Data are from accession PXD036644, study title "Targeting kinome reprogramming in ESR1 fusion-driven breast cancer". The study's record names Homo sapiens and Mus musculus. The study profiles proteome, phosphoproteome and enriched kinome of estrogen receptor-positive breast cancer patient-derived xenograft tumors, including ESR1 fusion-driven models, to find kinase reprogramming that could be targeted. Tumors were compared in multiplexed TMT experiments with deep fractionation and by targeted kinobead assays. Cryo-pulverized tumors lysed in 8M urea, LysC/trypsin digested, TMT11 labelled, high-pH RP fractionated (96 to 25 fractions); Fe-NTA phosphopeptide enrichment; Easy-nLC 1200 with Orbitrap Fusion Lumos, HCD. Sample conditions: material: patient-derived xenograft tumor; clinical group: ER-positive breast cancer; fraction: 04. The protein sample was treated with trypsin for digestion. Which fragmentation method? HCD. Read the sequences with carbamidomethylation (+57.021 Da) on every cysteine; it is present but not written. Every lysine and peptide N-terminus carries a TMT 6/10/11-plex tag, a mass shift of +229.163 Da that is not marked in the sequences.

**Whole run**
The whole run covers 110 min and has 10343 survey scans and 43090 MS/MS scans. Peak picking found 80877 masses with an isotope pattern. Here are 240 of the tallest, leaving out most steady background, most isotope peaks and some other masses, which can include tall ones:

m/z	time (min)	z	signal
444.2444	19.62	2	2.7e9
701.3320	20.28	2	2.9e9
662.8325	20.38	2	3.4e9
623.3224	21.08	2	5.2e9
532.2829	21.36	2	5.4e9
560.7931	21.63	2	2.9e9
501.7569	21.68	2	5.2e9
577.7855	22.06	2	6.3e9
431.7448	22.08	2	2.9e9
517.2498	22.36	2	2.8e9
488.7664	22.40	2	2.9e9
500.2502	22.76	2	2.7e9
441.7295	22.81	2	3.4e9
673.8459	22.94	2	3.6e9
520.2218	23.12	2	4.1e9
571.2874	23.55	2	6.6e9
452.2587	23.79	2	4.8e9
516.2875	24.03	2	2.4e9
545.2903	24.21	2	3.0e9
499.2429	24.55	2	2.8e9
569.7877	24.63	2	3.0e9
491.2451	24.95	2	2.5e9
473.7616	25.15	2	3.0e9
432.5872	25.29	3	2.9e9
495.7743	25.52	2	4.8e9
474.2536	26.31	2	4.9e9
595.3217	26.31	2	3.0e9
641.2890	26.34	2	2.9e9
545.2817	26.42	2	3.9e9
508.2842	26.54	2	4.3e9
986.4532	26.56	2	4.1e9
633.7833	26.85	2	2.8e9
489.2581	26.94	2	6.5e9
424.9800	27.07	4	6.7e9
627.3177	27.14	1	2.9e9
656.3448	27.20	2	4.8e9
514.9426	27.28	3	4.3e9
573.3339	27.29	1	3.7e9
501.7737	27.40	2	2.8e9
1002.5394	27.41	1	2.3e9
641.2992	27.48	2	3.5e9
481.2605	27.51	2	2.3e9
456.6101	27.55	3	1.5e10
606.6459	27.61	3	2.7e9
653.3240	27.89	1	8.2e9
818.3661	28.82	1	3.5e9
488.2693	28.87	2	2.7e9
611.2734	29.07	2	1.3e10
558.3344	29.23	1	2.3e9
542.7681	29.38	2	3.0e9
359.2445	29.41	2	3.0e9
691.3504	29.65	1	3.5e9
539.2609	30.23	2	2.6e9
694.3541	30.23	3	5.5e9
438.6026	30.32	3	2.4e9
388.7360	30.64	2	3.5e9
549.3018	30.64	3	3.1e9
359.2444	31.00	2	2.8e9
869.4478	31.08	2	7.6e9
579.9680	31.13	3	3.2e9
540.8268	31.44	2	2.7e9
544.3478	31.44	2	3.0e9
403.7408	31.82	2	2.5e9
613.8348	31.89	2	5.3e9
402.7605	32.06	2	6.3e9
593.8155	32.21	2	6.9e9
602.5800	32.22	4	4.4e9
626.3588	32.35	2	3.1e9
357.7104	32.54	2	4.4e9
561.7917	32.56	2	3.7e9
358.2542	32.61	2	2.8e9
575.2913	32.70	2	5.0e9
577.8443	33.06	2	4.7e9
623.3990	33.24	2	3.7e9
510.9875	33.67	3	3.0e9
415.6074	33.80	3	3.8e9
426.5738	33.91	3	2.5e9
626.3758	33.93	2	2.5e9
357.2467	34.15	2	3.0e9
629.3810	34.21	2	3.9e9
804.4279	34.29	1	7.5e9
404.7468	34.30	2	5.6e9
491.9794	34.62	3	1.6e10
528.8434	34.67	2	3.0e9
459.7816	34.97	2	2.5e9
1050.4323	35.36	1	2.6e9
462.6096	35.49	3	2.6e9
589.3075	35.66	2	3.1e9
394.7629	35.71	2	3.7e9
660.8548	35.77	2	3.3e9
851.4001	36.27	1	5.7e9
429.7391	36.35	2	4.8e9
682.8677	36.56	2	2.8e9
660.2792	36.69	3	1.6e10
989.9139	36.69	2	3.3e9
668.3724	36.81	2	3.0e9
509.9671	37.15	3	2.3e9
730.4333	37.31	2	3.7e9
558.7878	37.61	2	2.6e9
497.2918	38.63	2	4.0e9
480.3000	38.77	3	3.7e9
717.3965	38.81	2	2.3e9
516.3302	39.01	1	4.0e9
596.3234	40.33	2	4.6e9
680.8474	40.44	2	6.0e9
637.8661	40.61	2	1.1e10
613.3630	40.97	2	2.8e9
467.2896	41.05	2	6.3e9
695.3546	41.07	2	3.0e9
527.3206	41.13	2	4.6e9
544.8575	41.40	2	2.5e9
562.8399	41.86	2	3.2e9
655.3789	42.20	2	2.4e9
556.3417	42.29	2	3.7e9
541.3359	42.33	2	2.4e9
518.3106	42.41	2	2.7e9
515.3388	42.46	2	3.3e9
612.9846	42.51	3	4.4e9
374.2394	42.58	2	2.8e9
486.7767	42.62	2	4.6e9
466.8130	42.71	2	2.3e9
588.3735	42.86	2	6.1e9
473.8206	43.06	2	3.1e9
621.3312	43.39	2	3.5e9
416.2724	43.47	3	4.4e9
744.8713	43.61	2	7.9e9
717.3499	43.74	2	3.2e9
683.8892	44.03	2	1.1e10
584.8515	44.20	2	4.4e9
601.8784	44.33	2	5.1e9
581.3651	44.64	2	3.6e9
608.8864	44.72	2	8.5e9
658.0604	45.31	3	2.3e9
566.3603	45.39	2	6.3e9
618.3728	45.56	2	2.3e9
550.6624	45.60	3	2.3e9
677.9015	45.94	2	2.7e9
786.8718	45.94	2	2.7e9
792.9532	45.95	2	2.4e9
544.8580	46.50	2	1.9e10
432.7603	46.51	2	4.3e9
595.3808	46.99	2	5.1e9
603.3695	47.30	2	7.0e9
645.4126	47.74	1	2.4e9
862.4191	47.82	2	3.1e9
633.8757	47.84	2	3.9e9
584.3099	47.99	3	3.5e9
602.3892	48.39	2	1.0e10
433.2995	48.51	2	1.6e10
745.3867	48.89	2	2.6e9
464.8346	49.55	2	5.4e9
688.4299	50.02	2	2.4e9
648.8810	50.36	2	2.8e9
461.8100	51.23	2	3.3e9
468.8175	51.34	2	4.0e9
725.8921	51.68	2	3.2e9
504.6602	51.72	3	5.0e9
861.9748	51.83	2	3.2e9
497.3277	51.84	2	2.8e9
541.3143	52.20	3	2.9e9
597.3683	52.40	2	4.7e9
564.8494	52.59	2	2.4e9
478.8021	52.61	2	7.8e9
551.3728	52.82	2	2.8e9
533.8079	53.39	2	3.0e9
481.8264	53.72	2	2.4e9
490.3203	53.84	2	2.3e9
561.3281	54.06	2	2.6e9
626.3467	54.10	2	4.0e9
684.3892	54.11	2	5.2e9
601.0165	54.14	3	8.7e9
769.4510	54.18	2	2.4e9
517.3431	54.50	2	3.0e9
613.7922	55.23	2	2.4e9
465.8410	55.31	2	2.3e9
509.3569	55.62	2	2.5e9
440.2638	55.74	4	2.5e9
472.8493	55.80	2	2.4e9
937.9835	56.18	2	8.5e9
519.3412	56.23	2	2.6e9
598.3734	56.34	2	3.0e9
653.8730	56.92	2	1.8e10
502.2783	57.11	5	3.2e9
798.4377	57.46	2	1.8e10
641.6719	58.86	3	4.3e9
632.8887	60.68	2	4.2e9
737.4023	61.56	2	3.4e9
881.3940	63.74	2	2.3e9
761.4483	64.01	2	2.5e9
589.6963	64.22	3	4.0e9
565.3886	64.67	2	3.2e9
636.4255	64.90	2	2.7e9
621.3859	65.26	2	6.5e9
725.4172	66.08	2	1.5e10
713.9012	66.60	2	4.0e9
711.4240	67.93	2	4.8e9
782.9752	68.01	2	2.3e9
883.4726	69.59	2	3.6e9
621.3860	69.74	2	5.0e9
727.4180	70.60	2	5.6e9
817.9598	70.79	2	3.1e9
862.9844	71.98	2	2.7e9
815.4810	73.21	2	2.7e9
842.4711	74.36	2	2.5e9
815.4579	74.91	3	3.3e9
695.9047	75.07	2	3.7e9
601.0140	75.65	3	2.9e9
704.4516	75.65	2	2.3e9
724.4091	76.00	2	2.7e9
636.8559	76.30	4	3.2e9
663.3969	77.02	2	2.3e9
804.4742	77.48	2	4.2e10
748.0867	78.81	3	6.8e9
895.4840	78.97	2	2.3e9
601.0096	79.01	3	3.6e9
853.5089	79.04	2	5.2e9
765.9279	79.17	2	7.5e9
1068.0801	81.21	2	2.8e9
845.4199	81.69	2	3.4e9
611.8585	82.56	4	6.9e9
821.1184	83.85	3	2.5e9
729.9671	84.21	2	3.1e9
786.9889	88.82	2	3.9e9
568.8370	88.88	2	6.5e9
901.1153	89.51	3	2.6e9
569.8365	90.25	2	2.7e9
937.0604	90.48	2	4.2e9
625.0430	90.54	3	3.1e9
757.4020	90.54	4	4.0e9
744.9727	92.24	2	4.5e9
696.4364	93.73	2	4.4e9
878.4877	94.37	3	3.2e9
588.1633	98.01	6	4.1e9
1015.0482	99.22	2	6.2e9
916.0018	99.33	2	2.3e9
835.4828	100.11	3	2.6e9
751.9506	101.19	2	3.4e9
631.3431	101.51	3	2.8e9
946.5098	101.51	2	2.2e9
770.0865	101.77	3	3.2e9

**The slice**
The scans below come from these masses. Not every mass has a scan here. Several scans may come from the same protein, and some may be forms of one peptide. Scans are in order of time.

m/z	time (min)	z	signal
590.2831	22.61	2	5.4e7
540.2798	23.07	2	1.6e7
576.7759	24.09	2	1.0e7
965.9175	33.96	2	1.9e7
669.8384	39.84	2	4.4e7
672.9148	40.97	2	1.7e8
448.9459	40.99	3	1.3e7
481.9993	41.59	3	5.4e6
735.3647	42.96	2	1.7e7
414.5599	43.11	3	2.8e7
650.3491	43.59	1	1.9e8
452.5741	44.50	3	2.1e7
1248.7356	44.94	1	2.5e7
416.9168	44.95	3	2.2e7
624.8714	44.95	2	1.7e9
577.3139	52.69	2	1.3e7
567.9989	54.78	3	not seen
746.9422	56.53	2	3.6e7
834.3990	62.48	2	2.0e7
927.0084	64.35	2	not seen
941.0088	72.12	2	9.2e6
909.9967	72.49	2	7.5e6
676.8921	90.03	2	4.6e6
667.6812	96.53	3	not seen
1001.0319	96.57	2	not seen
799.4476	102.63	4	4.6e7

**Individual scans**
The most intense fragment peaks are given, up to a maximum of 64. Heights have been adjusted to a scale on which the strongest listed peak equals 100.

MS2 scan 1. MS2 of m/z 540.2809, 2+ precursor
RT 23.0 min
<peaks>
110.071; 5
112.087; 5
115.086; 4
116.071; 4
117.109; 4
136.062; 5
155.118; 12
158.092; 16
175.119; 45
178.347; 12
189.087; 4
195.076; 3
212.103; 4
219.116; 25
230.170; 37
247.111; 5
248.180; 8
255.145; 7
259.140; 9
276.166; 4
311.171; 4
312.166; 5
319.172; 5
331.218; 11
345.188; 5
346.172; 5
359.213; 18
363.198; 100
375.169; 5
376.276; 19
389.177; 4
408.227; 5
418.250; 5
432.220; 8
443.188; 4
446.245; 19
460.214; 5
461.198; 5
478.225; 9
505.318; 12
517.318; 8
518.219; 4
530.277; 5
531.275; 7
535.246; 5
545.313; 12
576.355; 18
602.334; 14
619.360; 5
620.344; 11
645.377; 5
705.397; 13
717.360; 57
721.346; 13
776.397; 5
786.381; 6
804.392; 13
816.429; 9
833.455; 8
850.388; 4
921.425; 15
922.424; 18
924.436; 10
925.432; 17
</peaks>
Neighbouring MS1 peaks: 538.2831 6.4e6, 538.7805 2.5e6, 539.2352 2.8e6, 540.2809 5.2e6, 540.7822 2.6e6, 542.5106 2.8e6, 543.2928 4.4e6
Peptide call: ESVGN[+0.9840]STR
Reliability: 99%
From: Serine/threonine-protein phosphatase 2A activator (PTPA, Q15257, Homo sapiens)
Explained peaks: 363.198 y(3), 717.360 b(5), 175.119 y(1), 230.170 whole tag, 446.245 b(2), 359.213 b(1), 158.092 y(1)-NH3, 602.334 b(4), 721.346 y(7), 804.392 b(6), 545.313 b(3), 331.218 a(1), 478.225 y(4), 259.140 y(2)-NH3, 517.318 a(3), 531.275 prec-H2O(2+), 786.381 b(6)-H2O, 461.198 y(4)-NH3, 345.188 y(3)-H2O, 346.172 y(3)-NH3, 776.397 a(6), 112.087 imm R-NH3, 460.214 y(4)-H2O, 535.246 y(5), 418.250 a(2), 276.166 y(2), 189.087 internal ST, 518.219 y(5)-NH3

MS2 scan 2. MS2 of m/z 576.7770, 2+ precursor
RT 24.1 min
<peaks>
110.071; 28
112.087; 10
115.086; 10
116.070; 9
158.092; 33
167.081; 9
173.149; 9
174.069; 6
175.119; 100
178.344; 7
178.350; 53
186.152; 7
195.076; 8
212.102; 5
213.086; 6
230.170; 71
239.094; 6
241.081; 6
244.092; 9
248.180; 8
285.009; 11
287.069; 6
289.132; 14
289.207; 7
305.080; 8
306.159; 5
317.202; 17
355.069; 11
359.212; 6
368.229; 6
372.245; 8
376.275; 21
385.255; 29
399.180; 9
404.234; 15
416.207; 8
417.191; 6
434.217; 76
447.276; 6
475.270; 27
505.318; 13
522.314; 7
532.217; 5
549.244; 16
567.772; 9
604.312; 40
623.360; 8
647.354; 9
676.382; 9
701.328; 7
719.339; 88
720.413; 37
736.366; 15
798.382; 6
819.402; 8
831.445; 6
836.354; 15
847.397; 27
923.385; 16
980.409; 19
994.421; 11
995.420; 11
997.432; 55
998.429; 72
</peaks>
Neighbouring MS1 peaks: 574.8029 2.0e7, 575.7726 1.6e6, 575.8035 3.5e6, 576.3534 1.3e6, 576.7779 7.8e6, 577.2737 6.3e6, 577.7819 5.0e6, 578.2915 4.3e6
Peptide call: SSAEDQMR
Reliability: 99%
From: Nesprin-1 (SYNE1, Q8NF91, Homo sapiens)
Explained peaks: 175.119 y(1), 719.339 b(5), 434.217 y(3), 230.170 whole tag, 604.312 b(4), 158.092 y(1)-NH3, 475.270 b(3), 847.397 b(6), 317.202 b(1), 549.244 y(4), 404.234 b(2), 836.354 y(7), 289.132 y(2)-NH3, 112.087 imm R-NH3, 567.772 prec-H2O(2+), 244.092 internal DQ, 416.207 y(3)-H2O, 819.402 a(6), 289.207 a(1), 701.328 b(5)-H2O, 417.191 y(3)-NH3, 447.276 a(3), 532.217 y(4)-NH3, 306.159 y(2)

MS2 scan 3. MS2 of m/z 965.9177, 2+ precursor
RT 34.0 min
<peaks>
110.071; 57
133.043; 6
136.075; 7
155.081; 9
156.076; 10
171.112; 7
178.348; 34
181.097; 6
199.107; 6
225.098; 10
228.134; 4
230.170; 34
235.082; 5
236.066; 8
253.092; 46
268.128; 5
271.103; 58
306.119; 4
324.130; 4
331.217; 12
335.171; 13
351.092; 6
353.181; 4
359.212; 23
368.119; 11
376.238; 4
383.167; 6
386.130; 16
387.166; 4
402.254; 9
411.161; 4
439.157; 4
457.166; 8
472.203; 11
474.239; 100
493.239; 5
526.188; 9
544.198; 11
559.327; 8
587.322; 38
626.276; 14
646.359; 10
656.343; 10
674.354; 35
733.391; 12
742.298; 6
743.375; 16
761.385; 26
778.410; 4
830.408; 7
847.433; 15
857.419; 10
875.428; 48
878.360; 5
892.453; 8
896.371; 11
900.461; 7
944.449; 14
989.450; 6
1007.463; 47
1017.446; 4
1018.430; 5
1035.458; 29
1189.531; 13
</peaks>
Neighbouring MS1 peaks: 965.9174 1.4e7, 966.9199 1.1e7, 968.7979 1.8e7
Peptide call: EDLSSNCPGPTSADHD
Reliability: 99%
From: G patch domain-containing protein 11 (GPATCH11, Q8N954, Homo sapiens)
Explained peaks: 474.239 b(2), 271.103 y(2), 110.071 imm H, 875.428 b(6), 1007.463 a(7), 253.092 y(2)-H2O, 587.322 b(3), 674.354 b(4), 230.170 whole tag, 1035.458 b(7), 761.385 b(5), 359.212 b(1), 743.375 b(5)-H2O, 386.130 y(3), 847.433 a(6), 1189.531 b(9), 331.217 a(1), 733.391 a(5), 544.198 y(5), 472.203 internal PTSAD, 368.119 y(3)-H2O, 896.371 y(9), 656.343 b(4)-H2O, 857.419 b(6)-H2O, 646.359 a(4), 155.081 internal PG, 526.188 y(5)-H2O, 559.327 a(3), 457.166 y(4), 171.112 internal PT-CO, 181.097 internal PT-H2O, 199.107 internal PT, 742.298 y(7), 133.043 imm C(cam), 1018.430 b(7)-NH3, 878.360 y(9)-H2O, 353.181 internal PGPT, 324.130 internal ADH, 411.161 internal SADH, 439.157 y(4)-H2O, 1017.446 b(7)-H2O

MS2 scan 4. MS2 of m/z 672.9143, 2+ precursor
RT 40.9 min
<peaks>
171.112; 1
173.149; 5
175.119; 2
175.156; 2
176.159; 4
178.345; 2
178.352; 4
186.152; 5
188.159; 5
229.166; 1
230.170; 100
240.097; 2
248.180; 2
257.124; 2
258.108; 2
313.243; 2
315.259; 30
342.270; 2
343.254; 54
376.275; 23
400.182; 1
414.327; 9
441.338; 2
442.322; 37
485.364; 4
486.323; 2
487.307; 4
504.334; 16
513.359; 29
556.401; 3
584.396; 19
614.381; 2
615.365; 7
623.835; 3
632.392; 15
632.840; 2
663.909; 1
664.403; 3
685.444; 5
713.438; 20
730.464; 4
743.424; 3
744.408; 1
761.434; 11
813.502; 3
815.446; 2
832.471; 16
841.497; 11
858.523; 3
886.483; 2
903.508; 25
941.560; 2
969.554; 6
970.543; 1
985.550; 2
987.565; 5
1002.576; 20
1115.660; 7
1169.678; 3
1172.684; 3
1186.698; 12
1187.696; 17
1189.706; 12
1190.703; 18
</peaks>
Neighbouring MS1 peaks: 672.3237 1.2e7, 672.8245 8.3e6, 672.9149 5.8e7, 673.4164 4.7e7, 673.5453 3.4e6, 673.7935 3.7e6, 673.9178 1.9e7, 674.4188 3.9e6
Peptide call: LVAAEQQK
Reliability: 99%
From: Mitochondrial import inner membrane translocase subunit Tim8 B (TIMM8B, Q9Y5J9, Homo sapiens)
Explained peaks: 230.170 whole tag, 343.254 b(1), 442.322 b(2), 315.259 a(1), 513.359 b(3), 903.508 y(6), 376.275 y(1), 713.438 b(5), 1002.576 y(7), 584.396 b(4), 832.471 y(5), 504.334 y(2), 632.392 y(3), 761.434 y(4), 841.497 b(6), 414.327 a(2), 615.365 y(3)-NH3, 969.554 b(7), 685.444 a(5), 485.364 a(3), 487.307 y(2)-NH3, 664.403 prec-NH3(2+), 813.502 a(6), 556.401 a(4), 743.424 y(4)-H2O, 240.097 internal EQ-H2O, 886.483 y(6)-NH3, 486.323 y(2)-H2O, 614.381 y(3)-H2O, 258.108 internal EQ, 941.560 a(7), 985.550 y(7)-NH3, 257.124 internal QQ, 815.446 y(5)-NH3, 663.909 prec-H2O(2+), 400.182 internal AAEQ, 744.408 y(4)-NH3, 171.112 internal VA

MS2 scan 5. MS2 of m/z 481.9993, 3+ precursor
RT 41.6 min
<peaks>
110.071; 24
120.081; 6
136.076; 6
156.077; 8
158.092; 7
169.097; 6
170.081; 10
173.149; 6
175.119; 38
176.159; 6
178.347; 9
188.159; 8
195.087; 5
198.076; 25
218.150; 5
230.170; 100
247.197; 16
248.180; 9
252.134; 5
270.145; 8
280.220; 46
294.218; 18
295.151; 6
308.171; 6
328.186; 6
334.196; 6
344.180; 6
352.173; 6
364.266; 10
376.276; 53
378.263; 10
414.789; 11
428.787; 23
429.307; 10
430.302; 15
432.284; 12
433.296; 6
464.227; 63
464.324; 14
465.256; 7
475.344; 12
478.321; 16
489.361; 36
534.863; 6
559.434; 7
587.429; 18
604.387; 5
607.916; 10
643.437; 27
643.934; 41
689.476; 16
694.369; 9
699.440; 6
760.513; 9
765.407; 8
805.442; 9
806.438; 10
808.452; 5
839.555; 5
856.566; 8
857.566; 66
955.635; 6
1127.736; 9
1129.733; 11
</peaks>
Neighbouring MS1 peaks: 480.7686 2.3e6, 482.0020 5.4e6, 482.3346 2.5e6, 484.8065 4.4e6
Peptide call: KPATVLK
Reliability: 99%
From: 5'-3' exoribonuclease 2 (Xrn2, Q9DBR1, Mus musculus) (or a close relative)
Explained peaks: 230.170 whole tag, 857.566 y(6), 376.276 y(1), 489.361 y(2), 428.787 b(4)(2+), 587.429 b(1), 294.218 b(1)(2+), 478.321 b(5)(2+), 689.476 y(4), 378.263 b(3)(2+), 760.513 y(5), 270.145 internal PAT, 856.566 b(4), 559.434 a(1), 955.635 b(5), 534.863 b(6)(2+), 252.134 internal PAT-H2O

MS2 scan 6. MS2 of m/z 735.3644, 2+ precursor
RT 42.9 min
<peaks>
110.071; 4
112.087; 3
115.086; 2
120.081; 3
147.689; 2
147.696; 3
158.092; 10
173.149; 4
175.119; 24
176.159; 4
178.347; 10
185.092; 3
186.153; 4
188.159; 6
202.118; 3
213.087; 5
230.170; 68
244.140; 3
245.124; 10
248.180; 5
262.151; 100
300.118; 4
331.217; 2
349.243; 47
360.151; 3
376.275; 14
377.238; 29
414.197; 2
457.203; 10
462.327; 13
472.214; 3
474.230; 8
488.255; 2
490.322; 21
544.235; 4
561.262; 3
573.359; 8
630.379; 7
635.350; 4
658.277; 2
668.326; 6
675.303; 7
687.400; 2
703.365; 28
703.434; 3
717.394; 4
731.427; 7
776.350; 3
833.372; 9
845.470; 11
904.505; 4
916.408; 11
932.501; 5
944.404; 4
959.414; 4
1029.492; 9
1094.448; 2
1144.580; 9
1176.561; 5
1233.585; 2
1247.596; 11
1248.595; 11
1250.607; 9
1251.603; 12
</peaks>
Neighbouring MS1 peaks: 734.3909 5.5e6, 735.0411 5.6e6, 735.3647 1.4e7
Peptide call: FLM[+15.9949]GTNSPDSR
Reliability: 99%
From: Inactive C-alpha-formylglycine-generating enzyme 2 (SUMF2, Q8NBJ7, Homo sapiens)
Explained peaks: 262.151 y(2), 230.170 whole tag, 349.243 a(1), 377.238 b(1), 703.365 prec-CH4SO(2+), 175.119 y(1), 490.322 b(2), 462.327 a(2), 916.408 y(9)-CH4SO, 845.470 b(6)-CH4SO, 245.124 y(2)-NH3, 158.092 y(1)-NH3, 457.203 y(4)-NH3, 1029.492 y(10)-CH4SO, 833.372 y(8), 1144.580 b(9)-CH4SO, 573.359 b(3)-CH4SO, 474.230 y(4), 675.303 y(6), 731.427 b(5)-CH4SO, 630.379 b(4)-CH4SO, 932.501 b(7)-CH4SO, 213.087 internal PD, 300.118 internal SPD, 544.235 y(5)-NH3, 561.262 y(5), 360.151 y(3)-NH3, 120.081 imm F, 112.087 imm R-NH3, 776.350 y(7), 244.140 y(2)-H2O, 185.092 internal SP, 658.277 y(6)-NH3

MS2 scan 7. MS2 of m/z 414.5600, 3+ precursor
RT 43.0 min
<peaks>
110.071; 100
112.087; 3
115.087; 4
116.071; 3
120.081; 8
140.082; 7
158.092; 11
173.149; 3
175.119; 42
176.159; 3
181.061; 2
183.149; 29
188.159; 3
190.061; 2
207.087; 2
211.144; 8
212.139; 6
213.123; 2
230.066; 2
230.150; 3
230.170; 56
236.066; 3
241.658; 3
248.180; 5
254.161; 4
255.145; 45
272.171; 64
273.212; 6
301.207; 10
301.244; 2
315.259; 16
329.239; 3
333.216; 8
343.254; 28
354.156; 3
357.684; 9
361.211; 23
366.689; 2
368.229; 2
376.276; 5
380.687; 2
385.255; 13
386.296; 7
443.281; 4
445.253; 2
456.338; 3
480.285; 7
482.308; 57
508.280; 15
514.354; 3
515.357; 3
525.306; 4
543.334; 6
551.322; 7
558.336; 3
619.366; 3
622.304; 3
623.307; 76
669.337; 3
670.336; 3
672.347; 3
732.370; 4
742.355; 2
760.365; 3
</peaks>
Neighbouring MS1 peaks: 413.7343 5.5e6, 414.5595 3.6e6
Peptide call: MFDHPIPR
Reliability: 99%
From: Ubiquitin recognition factor in ER-associated degradation protein 1 (UFD1, Q92890, Homo sapiens)
Explained peaks: 110.071 imm H, 623.307 b(3), 272.171 y(2), 482.308 y(4), 230.170 whole tag, 255.145 y(2)-NH3, 175.119 y(1), 183.149 internal PI-CO, 361.211 b(1), 508.280 b(2), 385.255 y(3), 158.092 y(1)-NH3, 211.144 internal PI, 120.081 imm F, 333.216 a(1), 480.285 a(2), 254.161 y(2)-H2O, 732.370 a(4), 760.365 b(4), 619.366 y(5), 112.087 imm R-NH3, 241.658 y(4)(2+), 445.253 internal HPIP, 368.229 y(3)-NH3, 380.687 b(4)(2+), 742.355 b(4)-H2O

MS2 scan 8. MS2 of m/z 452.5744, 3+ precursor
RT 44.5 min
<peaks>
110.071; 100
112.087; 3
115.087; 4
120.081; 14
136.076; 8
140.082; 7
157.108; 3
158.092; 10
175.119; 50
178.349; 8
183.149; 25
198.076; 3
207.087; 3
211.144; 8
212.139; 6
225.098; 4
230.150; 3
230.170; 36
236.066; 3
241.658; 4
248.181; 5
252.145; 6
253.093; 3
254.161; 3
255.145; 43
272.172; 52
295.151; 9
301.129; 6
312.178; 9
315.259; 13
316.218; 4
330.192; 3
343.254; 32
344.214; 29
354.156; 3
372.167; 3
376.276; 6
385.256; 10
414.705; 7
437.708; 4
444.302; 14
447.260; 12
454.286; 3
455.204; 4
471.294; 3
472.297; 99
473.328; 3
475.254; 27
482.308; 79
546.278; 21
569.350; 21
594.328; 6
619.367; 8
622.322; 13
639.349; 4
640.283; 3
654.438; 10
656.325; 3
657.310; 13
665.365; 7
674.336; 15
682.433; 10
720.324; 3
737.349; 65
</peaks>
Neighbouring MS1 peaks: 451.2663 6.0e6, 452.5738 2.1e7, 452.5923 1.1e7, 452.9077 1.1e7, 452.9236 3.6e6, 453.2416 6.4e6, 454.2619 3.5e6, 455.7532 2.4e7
Relative to scan 7, the neutral mass is about 114.04 Da heavier. The peaks in common include scan 7's y(1), y(2), y(3), y(4), y(4)(2+) and y(5). Moved by the same mass, divided by the ion's charge: scan 7's b(1) to 475.254 (b(2) here), b(2) to 622.322 (b(3) here), b(3) to 737.349 (b(4) here), b(4)(2+) to 437.708 (b(5)(2+) here).
Peptide call: NMFDHPIPR
Reliability: 99%
From: Ubiquitin recognition factor in ER-associated degradation protein 1 (UFD1, Q92890, Homo sapiens)
Explained peaks: 110.071 imm H, 482.308 y(4), 737.349 b(4), 272.172 y(2), 175.119 y(1), 255.145 y(2)-NH3, 230.170 whole tag, 344.214 b(1), 475.254 b(2), 183.149 internal PI-CO, 120.081 imm F, 622.322 b(3), 447.260 a(2), 158.092 y(1)-NH3, 385.256 y(3), 619.367 y(5), 211.144 internal PI, 594.328 a(3), 316.218 a(1), 225.098 internal DH-CO, 437.708 b(5)(2+), 241.658 y(4)(2+), 720.324 b(4)-NH3, 112.087 imm R-NH3, 253.093 internal DH, 254.161 y(2)-H2O, 157.108 y(1)-H2O

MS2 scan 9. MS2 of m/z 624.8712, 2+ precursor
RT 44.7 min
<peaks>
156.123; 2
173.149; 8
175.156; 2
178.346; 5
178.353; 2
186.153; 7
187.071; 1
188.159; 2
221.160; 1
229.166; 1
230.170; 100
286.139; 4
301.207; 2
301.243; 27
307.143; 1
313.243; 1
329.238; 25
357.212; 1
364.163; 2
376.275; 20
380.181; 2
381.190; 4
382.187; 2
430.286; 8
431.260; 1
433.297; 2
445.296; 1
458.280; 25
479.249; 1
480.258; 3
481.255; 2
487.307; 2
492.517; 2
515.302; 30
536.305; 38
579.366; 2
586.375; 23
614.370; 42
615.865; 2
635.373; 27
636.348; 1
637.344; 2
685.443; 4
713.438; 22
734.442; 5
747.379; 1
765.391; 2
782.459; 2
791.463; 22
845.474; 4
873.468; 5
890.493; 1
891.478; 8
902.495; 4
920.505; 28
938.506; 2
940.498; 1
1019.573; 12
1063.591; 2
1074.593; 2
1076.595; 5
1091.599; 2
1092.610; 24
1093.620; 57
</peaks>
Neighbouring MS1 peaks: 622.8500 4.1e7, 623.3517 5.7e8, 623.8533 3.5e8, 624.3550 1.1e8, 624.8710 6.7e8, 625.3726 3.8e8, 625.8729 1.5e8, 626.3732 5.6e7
Peptide call: VEGVVCK
Reliability: 99%
From: Retinol-binding protein 1 (RBP1, P09455, Homo sapiens)
Explained peaks: 230.170 whole tag, 614.370 b(4), 536.305 y(2), 515.302 b(3), 920.505 y(6), 301.243 a(1), 635.373 y(3), 458.280 b(2), 329.238 b(1), 586.375 a(4), 713.438 b(5), 791.463 y(5), 376.275 y(1), 430.286 a(2), 873.468 b(6), 734.442 y(4), 902.495 y(6)-H2O, 685.443 a(5), 286.139 internal EGV, 845.474 a(6), 615.865 prec-H2O(2+), 487.307 a(3), 187.071 internal EG

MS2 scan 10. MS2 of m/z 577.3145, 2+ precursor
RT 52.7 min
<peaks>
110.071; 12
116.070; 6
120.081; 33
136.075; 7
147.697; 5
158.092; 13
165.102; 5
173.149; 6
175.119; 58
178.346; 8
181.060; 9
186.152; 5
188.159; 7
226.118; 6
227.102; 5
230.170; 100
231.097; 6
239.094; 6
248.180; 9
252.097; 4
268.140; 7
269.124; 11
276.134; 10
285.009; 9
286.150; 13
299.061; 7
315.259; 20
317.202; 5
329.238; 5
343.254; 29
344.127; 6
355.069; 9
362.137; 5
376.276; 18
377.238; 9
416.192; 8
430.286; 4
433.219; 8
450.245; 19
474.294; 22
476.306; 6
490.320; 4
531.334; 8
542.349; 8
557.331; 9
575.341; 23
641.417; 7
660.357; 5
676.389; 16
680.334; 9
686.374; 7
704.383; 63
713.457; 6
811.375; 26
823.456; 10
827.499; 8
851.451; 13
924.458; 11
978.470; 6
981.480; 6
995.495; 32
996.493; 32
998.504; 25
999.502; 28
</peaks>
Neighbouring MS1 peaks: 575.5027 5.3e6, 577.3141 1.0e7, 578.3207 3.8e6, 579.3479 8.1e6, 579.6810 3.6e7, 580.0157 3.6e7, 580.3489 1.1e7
Peptide call: IMTEFQR
Reliability: 99%
From: SH2 domain-containing adapter protein B (SHB, Q15464, Homo sapiens)
Explained peaks: 230.170 whole tag, 704.383 b(4), 175.119 y(1), 120.081 imm F, 343.254 b(1), 811.375 y(6), 575.341 b(3), 474.294 b(2), 315.259 a(1), 450.245 y(3), 676.389 a(4), 158.092 y(1)-NH3, 851.451 b(5), 286.150 y(2)-NH3, 276.134 internal FQ, 823.456 a(5), 680.334 y(5), 557.331 b(3)-H2O, 433.219 y(3)-NH3, 686.374 b(4)-H2O, 344.127 internal MTE-H2O, 231.097 internal TE, 362.137 internal MTE

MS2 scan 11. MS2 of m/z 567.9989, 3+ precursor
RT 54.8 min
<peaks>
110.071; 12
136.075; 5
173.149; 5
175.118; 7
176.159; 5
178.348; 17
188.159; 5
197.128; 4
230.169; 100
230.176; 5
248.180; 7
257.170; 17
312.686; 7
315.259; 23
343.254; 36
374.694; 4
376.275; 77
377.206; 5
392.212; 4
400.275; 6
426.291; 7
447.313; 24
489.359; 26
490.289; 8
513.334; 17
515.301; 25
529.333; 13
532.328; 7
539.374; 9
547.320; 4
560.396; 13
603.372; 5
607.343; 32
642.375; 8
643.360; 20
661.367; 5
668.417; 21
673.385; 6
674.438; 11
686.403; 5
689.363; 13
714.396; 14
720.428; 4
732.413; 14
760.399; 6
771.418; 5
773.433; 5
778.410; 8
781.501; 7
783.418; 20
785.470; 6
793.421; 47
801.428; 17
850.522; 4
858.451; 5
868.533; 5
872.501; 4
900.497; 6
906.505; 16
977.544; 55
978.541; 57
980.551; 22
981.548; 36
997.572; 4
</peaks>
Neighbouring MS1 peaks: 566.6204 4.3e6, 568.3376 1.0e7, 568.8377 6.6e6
Peptide call: IGDQASVQNALK
Reliability: 99%
From: Nesprin-1 (SYNE1, Q8NF91, Homo sapiens)
Explained peaks: 230.169 whole tag, 376.275 y(1), 343.254 b(1), 489.359 y(2), 515.301 b(3), 315.259 a(1), 783.418 b(6)-H2O, 643.360 b(4), 801.428 b(6), 714.396 b(5), 560.396 y(3), 674.438 y(4), 400.275 b(2), 785.470 y(5)-NH3, 900.497 b(7), 686.403 a(5), 773.433 a(6), 872.501 a(7)

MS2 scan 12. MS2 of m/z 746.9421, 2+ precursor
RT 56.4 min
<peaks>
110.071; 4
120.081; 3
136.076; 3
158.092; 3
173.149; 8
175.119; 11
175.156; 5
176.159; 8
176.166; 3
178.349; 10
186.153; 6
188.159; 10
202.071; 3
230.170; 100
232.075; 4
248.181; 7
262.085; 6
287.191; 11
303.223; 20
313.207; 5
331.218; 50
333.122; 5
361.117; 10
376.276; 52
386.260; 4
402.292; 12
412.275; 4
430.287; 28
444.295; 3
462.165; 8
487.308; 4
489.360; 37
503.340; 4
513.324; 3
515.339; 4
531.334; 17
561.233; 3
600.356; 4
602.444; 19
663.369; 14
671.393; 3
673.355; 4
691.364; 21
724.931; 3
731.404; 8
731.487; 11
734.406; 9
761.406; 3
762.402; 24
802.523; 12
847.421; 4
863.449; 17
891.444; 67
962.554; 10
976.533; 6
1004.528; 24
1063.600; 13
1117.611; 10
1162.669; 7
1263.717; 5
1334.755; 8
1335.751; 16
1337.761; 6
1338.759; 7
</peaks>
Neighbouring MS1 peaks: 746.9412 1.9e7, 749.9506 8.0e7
Peptide call: TVTCAEILK
Reliability: 99%
From: Ribonuclease P protein subunit p25 (RPP25, Q9BUL9, Homo sapiens)
Explained peaks: 230.170 whole tag, 891.444 b(6), 376.276 y(1), 331.218 b(1), 489.360 y(2), 430.287 b(2), 762.402 b(5), 1004.528 b(7), 691.364 b(4), 303.223 a(1), 602.444 y(3), 863.449 a(6), 531.334 b(3), 663.369 a(4), 1063.600 y(7), 802.523 y(5), 402.292 a(2), 731.487 y(4), 962.554 y(6), 1117.611 b(8), 361.117 internal CAE, 734.406 a(5), 462.165 internal TCAE, 1162.669 y(8), 976.533 a(7), 262.085 internal TC, 333.122 internal TCA, 412.275 b(2)-H2O, 503.340 a(3), 673.355 b(4)-H2O, 232.075 internal CA, 513.324 b(3)-H2O

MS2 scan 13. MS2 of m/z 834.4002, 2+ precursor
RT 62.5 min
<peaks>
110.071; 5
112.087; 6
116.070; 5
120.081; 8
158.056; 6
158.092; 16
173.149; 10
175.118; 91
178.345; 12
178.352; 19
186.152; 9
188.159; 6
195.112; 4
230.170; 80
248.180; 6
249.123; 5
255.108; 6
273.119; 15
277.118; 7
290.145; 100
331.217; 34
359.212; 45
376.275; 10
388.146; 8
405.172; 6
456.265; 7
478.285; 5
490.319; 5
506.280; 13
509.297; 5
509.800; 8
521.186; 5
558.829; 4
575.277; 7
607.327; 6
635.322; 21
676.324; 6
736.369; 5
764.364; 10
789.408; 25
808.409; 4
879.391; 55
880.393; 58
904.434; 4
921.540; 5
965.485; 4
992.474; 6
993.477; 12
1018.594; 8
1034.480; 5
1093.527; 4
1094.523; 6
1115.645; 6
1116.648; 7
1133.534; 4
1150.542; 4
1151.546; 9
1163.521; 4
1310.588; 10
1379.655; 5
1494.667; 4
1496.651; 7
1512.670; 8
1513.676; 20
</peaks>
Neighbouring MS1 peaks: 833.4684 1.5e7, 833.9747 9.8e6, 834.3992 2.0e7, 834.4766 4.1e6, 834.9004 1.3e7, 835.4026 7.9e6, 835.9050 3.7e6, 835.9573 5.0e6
Peptide call: EFEEDLTGIDDR
Reliability: 99%
From: Retinol-binding protein 1 (RBP1, P09455, Homo sapiens)
Explained peaks: 290.145 y(2), 175.118 y(1), 230.170 whole tag, 880.393 b(5) 13C, 879.391 b(5), 359.212 b(1), 331.217 a(1), 789.408 y(7), 635.322 b(3), 158.092 y(1)-NH3, 273.119 y(2)-NH3, 506.280 b(2), 764.364 b(4), 388.146 y(3)-NH3, 120.081 imm F, 277.118 internal FE, 575.277 y(5), 992.474 b(6), 607.327 a(3), 405.172 y(3), 676.324 y(6), 112.087 imm R-NH3, 478.285 a(2), 736.369 a(4), 249.123 internal FE-CO, 521.186 internal FEED, 904.434 y(8), 1150.542 b(8), 1093.527 b(7)

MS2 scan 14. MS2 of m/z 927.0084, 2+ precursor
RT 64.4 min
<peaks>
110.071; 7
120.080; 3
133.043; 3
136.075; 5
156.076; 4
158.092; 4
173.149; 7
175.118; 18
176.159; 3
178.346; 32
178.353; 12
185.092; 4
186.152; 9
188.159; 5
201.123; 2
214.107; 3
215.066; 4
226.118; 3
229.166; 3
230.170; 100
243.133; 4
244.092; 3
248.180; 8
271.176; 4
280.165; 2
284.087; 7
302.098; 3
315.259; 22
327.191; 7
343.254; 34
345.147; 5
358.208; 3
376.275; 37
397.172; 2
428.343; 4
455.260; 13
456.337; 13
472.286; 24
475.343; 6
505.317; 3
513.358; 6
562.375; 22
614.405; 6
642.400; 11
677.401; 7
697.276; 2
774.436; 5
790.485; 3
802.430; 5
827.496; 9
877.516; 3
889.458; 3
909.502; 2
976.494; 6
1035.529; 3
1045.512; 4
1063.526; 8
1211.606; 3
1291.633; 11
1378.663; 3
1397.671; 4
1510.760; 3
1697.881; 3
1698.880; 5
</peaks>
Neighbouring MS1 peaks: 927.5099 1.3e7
Peptide call: LLGECSSSIDSVK
Reliability: 99%
From: Nesprin-1 (SYNE1, Q8NF91, Homo sapiens)
Explained peaks: 230.170 whole tag, 376.275 y(1), 343.254 b(1), 315.259 a(1), 562.375 y(3), 456.337 b(2), 1291.633 b(10), 642.400 b(4), 1063.526 b(8), 677.401 y(4), 475.343 y(2), 976.494 b(7), 614.405 a(4), 513.358 b(3), 802.430 b(5), 774.436 a(5), 1397.671 y(11), 1045.512 b(8)-H2O, 428.343 a(2), 1510.760 y(12), 889.458 b(6), 1211.606 y(9), 1035.529 a(8), 877.516 y(6), 1378.663 b(11), 790.485 y(5), 133.043 imm C(cam)

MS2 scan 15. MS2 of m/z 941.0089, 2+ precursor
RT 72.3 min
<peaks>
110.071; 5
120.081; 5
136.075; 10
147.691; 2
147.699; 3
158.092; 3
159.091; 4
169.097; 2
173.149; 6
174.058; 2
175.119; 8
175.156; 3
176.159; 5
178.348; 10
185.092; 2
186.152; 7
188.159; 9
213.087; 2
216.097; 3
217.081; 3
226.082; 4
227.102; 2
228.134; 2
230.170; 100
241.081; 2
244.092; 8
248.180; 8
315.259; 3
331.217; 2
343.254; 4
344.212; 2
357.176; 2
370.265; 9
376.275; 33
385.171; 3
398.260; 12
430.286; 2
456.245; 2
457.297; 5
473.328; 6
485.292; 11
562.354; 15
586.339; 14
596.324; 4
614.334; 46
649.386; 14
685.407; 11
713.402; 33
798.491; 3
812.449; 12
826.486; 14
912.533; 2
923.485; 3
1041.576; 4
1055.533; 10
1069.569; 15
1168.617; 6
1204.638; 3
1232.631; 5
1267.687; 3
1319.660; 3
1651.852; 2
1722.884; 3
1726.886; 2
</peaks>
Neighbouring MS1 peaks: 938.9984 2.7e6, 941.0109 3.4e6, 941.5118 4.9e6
Peptide call: PASEVINEYSWK
Reliability: 99%
From: Vesicle transport protein USE1 (USE1, Q9NZ43, Homo sapiens)
Explained peaks: 230.170 whole tag, 614.334 b(4), 713.402 b(5), 376.275 y(1), 1069.569 b(8), 562.354 y(2), 586.339 a(4), 649.386 y(3), 826.486 b(6), 812.449 y(4), 398.260 b(2), 685.407 a(5), 485.292 b(3), 136.075 imm Y, 1055.533 y(6), 370.265 a(2), 244.092 internal NE, 1168.617 y(7), 457.297 a(3), 1232.631 b(9), 159.091 imm W, 226.082 internal NE-H2O, 596.324 b(4)-H2O, 1041.576 a(8), 1267.687 y(8), 1319.660 b(10), 798.491 a(6), 217.081 internal SE, 923.485 y(5)-H2O, 1204.638 a(9), 216.097 internal NE-CO, 228.134 internal IN, 456.245 internal EVIN, 357.176 internal INE

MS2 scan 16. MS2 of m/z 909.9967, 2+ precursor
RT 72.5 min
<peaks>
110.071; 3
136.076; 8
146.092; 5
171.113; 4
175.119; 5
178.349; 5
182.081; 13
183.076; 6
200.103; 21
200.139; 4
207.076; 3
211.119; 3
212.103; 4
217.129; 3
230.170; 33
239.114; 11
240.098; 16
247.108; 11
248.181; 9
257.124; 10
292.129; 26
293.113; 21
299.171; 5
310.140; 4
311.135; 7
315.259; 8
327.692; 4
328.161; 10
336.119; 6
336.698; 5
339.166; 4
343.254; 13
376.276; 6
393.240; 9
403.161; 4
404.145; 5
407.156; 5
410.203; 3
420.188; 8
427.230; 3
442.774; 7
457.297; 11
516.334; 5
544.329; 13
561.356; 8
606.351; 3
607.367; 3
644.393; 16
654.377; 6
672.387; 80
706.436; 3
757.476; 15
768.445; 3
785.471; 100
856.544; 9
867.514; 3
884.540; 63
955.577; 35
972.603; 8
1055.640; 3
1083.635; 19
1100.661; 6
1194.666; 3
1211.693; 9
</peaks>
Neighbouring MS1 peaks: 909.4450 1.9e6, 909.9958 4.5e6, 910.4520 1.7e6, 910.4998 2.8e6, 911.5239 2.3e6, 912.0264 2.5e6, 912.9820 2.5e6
Peptide call: INSQLVAQQVAQQY
Reliability: 99%
From: RING1 and YY1-binding protein (RYBP, Q8N488, Homo sapiens)
Explained peaks: 785.471 b(5), 672.387 b(4), 884.540 b(6), 955.577 b(7), 230.170 whole tag, 292.129 y(2)-H2O, 200.103 internal AQ, 293.113 y(2)-NH3, 1083.635 b(8), 644.393 a(4), 757.476 a(5), 182.081 y(1), 544.329 b(3), 343.254 b(1), 457.297 b(2), 257.124 internal QQ, 328.161 internal AQQ, 1211.693 b(9), 856.544 a(6), 420.188 y(3)-H2O, 136.076 imm Y, 315.259 a(1), 654.377 b(4)-H2O, 299.171 internal VAQ, 516.334 a(3), 310.140 y(2), 171.113 internal VA, 867.514 b(6)-NH3, 1055.640 a(8), 768.445 b(5)-NH3, 427.230 internal VAQQ, 1194.666 b(9)-NH3

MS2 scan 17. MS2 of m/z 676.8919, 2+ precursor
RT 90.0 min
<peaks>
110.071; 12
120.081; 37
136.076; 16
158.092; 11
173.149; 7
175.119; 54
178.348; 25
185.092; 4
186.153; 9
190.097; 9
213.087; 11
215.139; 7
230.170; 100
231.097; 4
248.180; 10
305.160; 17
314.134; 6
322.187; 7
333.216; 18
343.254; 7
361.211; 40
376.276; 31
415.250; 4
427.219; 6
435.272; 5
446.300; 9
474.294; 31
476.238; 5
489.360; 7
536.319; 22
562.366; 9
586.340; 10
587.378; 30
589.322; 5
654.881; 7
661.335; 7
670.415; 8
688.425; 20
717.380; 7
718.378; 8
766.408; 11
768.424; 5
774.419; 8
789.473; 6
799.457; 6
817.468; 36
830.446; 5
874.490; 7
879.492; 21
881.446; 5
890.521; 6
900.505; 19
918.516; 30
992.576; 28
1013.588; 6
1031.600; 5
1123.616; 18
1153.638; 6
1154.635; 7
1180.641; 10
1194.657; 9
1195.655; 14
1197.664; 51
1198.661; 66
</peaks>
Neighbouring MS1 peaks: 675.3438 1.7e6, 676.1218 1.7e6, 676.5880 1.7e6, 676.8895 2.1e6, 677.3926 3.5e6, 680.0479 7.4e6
Peptide call: MILTETLFR
Reliability: 99%
From: Nesprin-1 (SYNE1, Q8NF91, Homo sapiens)
Explained peaks: 230.170 whole tag, 175.119 y(1), 361.211 b(1), 120.081 imm F, 817.468 b(5), 474.294 b(2), 587.378 b(3), 918.516 b(6), 992.576 y(8), 536.319 y(4), 879.492 y(7), 688.425 b(4), 900.505 b(6)-H2O, 333.216 a(1), 305.160 y(2)-NH3, 766.408 y(6), 213.087 internal TE-H2O, 158.092 y(1)-NH3, 446.300 a(2), 670.415 b(4)-H2O, 322.187 y(2), 215.139 internal LT, 799.457 b(5)-H2O, 789.473 a(5), 890.521 a(6), 1013.588 b(7)-H2O, 1031.600 b(7), 435.272 y(3), 231.097 internal TE

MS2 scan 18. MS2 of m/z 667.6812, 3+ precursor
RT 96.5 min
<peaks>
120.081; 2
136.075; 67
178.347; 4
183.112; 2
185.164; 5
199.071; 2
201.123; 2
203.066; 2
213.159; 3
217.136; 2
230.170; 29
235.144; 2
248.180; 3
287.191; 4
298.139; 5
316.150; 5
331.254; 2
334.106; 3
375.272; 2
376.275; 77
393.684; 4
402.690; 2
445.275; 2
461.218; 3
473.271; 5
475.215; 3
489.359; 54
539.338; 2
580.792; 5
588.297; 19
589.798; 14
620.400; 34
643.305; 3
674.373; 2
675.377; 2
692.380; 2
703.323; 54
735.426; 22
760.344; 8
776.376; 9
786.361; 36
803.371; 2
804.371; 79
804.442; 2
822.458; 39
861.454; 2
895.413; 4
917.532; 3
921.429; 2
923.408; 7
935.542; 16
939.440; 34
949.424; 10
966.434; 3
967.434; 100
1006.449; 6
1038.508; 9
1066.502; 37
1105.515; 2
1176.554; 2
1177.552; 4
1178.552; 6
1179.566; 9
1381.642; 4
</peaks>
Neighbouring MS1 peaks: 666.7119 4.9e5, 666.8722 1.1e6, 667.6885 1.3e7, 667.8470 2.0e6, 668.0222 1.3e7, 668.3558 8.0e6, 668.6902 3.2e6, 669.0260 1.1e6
Peptide call: GWDDTYVLSDMLK
Reliability: 99%
From: eEF1A lysine and N-terminal methyltransferase (METTL13, Q8N6R0, Homo sapiens)
Explained peaks: 967.434 b(6), 804.371 b(5), 376.275 y(1), 136.075 imm Y, 489.359 y(2), 703.323 b(4), 822.458 y(5), 1066.502 b(7), 786.361 b(5)-H2O, 939.440 a(6), 620.400 y(3), 230.170 whole tag, 735.426 y(4), 588.297 b(3), 935.542 y(6), 949.424 b(6)-H2O, 1038.508 a(7), 776.376 a(5), 298.139 internal LSD-H2O, 473.271 b(2), 185.164 internal VL-CO, 316.150 internal LSD, 1381.642 b(10), 287.191 b(1), 213.159 internal VL, 917.532 y(6)-H2O, 334.106 internal SDM, 804.442 y(5)-H2O, 201.123 internal LS, 183.112 internal LS-H2O, 203.066 internal SD, 445.275 a(2)

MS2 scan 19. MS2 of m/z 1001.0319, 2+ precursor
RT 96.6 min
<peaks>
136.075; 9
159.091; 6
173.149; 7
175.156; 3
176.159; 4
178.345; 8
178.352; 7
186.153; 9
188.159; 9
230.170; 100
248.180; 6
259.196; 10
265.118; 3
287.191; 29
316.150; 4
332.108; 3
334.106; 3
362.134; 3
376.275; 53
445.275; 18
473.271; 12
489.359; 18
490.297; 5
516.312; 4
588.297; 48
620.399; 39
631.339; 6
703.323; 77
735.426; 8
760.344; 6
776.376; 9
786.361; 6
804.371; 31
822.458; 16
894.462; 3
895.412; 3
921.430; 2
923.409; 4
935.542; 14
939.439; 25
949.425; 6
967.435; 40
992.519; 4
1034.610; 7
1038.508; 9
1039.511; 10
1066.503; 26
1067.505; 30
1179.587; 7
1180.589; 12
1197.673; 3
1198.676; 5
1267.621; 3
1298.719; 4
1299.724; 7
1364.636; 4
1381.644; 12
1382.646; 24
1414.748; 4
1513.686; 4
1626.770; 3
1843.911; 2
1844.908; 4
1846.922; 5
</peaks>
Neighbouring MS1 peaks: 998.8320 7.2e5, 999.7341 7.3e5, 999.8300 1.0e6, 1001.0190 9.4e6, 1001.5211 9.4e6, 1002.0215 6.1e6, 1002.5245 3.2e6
Same neutral mass as scan 18, in a different charge state and at about the same time. Recurring here: scan 18's b(7), b(10), y(1), y(2), y(3), y(4), y(5) and y(6).
Peptide call: GWDDTYVLSDMLK
Reliability: 90%
From: eEF1A lysine and N-terminal methyltransferase (METTL13, Q8N6R0, Homo sapiens)
Explained peaks: 230.170 whole tag, 703.323 b(4), 376.275 y(1), 588.297 b(3), 967.435 b(6), 620.399 y(3), 804.371 b(5), 1067.505 b(7) 13C, 287.191 b(1), 1066.503 b(7), 939.439 a(6), 489.359 y(2), 445.275 a(2), 822.458 y(5), 935.542 y(6), 473.271 b(2), 1381.644 b(10), 1039.511 a(7) 13C, 259.196 a(1), 1038.508 a(7), 776.376 a(5), 136.075 imm Y, 735.426 y(4), 1179.587 b(8), 1034.610 y(7), 786.361 b(5)-H2O, 949.425 b(6)-H2O, 159.091 imm W, 316.150 internal LSD, 1298.719 y(9), 265.118 internal TY, 1197.673 y(8), 332.108 internal DDT, 334.106 internal SDM

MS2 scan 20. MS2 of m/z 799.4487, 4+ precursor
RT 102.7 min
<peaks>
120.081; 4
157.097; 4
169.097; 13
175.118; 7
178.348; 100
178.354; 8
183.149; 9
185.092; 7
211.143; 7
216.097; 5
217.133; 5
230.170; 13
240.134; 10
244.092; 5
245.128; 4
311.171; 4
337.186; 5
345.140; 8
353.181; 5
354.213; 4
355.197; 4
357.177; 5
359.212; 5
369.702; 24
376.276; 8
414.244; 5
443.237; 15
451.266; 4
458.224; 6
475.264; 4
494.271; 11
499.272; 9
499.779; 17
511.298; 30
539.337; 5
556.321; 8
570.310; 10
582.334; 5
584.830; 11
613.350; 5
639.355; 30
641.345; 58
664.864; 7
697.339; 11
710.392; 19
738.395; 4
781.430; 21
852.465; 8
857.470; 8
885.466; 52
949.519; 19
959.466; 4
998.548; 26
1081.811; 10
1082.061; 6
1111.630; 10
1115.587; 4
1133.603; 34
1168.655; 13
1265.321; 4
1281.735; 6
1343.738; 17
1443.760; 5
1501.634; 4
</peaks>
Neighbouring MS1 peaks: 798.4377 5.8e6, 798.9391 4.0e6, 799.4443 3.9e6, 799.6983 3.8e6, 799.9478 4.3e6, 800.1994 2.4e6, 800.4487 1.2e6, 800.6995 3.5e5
Peptide call: GPDAAPFLLGLLTNELPLPSPAAAGAPPAAR
Reliability: 99%
From: Iron-sulfur cluster assembly factor IBA57, mitochondrial (IBA57, Q5T440, Homo sapiens)
Explained peaks: 641.345 b(5), 885.466 b(7), 1133.603 y(13), 639.355 y(7), 511.298 y(5), 998.548 b(8), 781.430 y(9), 710.392 y(8), 949.519 y(11), 1343.738 y(15), 1168.655 b(10), 230.170 whole tag, 169.097 internal AP, 494.271 y(5)-NH3, 570.310 b(4), 1111.630 b(9), 240.134 internal AAP, 499.272 b(3), 183.149 internal LP-CO, 345.140 internal TNE, 852.465 y(10), 857.470 a(7), 211.143 internal LP, 175.118 y(1), 185.092 internal PS, 1281.735 b(11), 458.224 internal LTNE, 353.181 internal PSPA, 244.092 internal NE, 582.334 y(6), 414.244 y(4), 357.177 internal NEL, 613.350 a(5), 217.133 internal PF-CO, 337.186 internal APPA, 216.097 internal TN, 157.097 internal PS-CO, 245.128 internal PF, 475.264 y(11)(2+), 120.081 imm F, 738.395 b(6), 311.171 internal PAAA, 1115.587 y(13)-H2O

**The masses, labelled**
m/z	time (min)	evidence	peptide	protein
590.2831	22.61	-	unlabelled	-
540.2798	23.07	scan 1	ESVGN[+0.9840]STR	PTPA
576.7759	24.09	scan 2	SSAEDQMR	SYNE1
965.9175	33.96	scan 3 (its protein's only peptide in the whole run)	EDLSSNCPGPTSADHD	GPATCH11 (rests on one peptide)
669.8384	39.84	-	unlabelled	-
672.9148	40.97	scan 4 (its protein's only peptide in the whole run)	LVAAEQQK	TIMM8B (rests on one peptide)
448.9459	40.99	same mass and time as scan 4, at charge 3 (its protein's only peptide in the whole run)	LVAAEQQK	TIMM8B (rests on one peptide)
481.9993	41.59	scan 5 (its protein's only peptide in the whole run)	KPATVLK	Xrn2 (or a close relative) (rests on one peptide)
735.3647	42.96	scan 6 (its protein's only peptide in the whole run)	FLM[+15.9949]GTNSPDSR	SUMF2 (rests on one peptide)
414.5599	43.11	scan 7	MFDHPIPR	UFD1
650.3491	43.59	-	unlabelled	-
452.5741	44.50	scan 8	NMFDHPIPR	UFD1
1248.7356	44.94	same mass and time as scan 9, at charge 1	VEGVVCK	RBP1
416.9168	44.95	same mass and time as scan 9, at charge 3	VEGVVCK	RBP1
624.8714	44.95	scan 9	VEGVVCK	RBP1
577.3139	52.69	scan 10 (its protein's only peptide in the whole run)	IMTEFQR	SHB (rests on one peptide)
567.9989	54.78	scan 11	IGDQASVQNALK	SYNE1
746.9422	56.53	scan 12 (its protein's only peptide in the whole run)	TVTCAEILK	RPP25 (rests on one peptide)
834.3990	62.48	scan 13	EFEEDLTGIDDR	RBP1
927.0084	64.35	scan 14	LLGECSSSIDSVK	SYNE1
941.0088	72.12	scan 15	PASEVINEYSWK	USE1
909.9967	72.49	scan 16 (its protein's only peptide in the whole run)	INSQLVAQQVAQQY	RYBP (rests on one peptide)
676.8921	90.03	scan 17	MILTETLFR	SYNE1
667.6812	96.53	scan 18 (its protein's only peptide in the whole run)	GWDDTYVLSDMLK	METTL13 (rests on one peptide)
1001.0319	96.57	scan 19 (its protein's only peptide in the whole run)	GWDDTYVLSDMLK	METTL13 (rests on one peptide)
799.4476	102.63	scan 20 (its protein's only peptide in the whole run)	GPDAAPFLLGLLTNELPLPSPAAAGAPPAAR	IBA57 (rests on one peptide)

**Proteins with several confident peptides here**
- Scans 2, 11, 14 and 17: 4 peptides of Nesprin-1 (SYNE1, Q8NF91, Homo sapiens). These scans cover residues 6289-6296, 6641-6649, 7051-7062 and 8376-8388 of its 8797 residues.
- Scans 7 and 8: 2 peptides of Ubiquitin recognition factor in ER-associated degradation protein 1 (UFD1, Q92890, Homo sapiens). These scans cover residues 5-13 of its 307 residues.
- Scans 9 and 13: 2 peptides of Retinol-binding protein 1 (RBP1, P09455, Homo sapiens). These scans cover residues 70-81 and 122-128 of its 135 residues.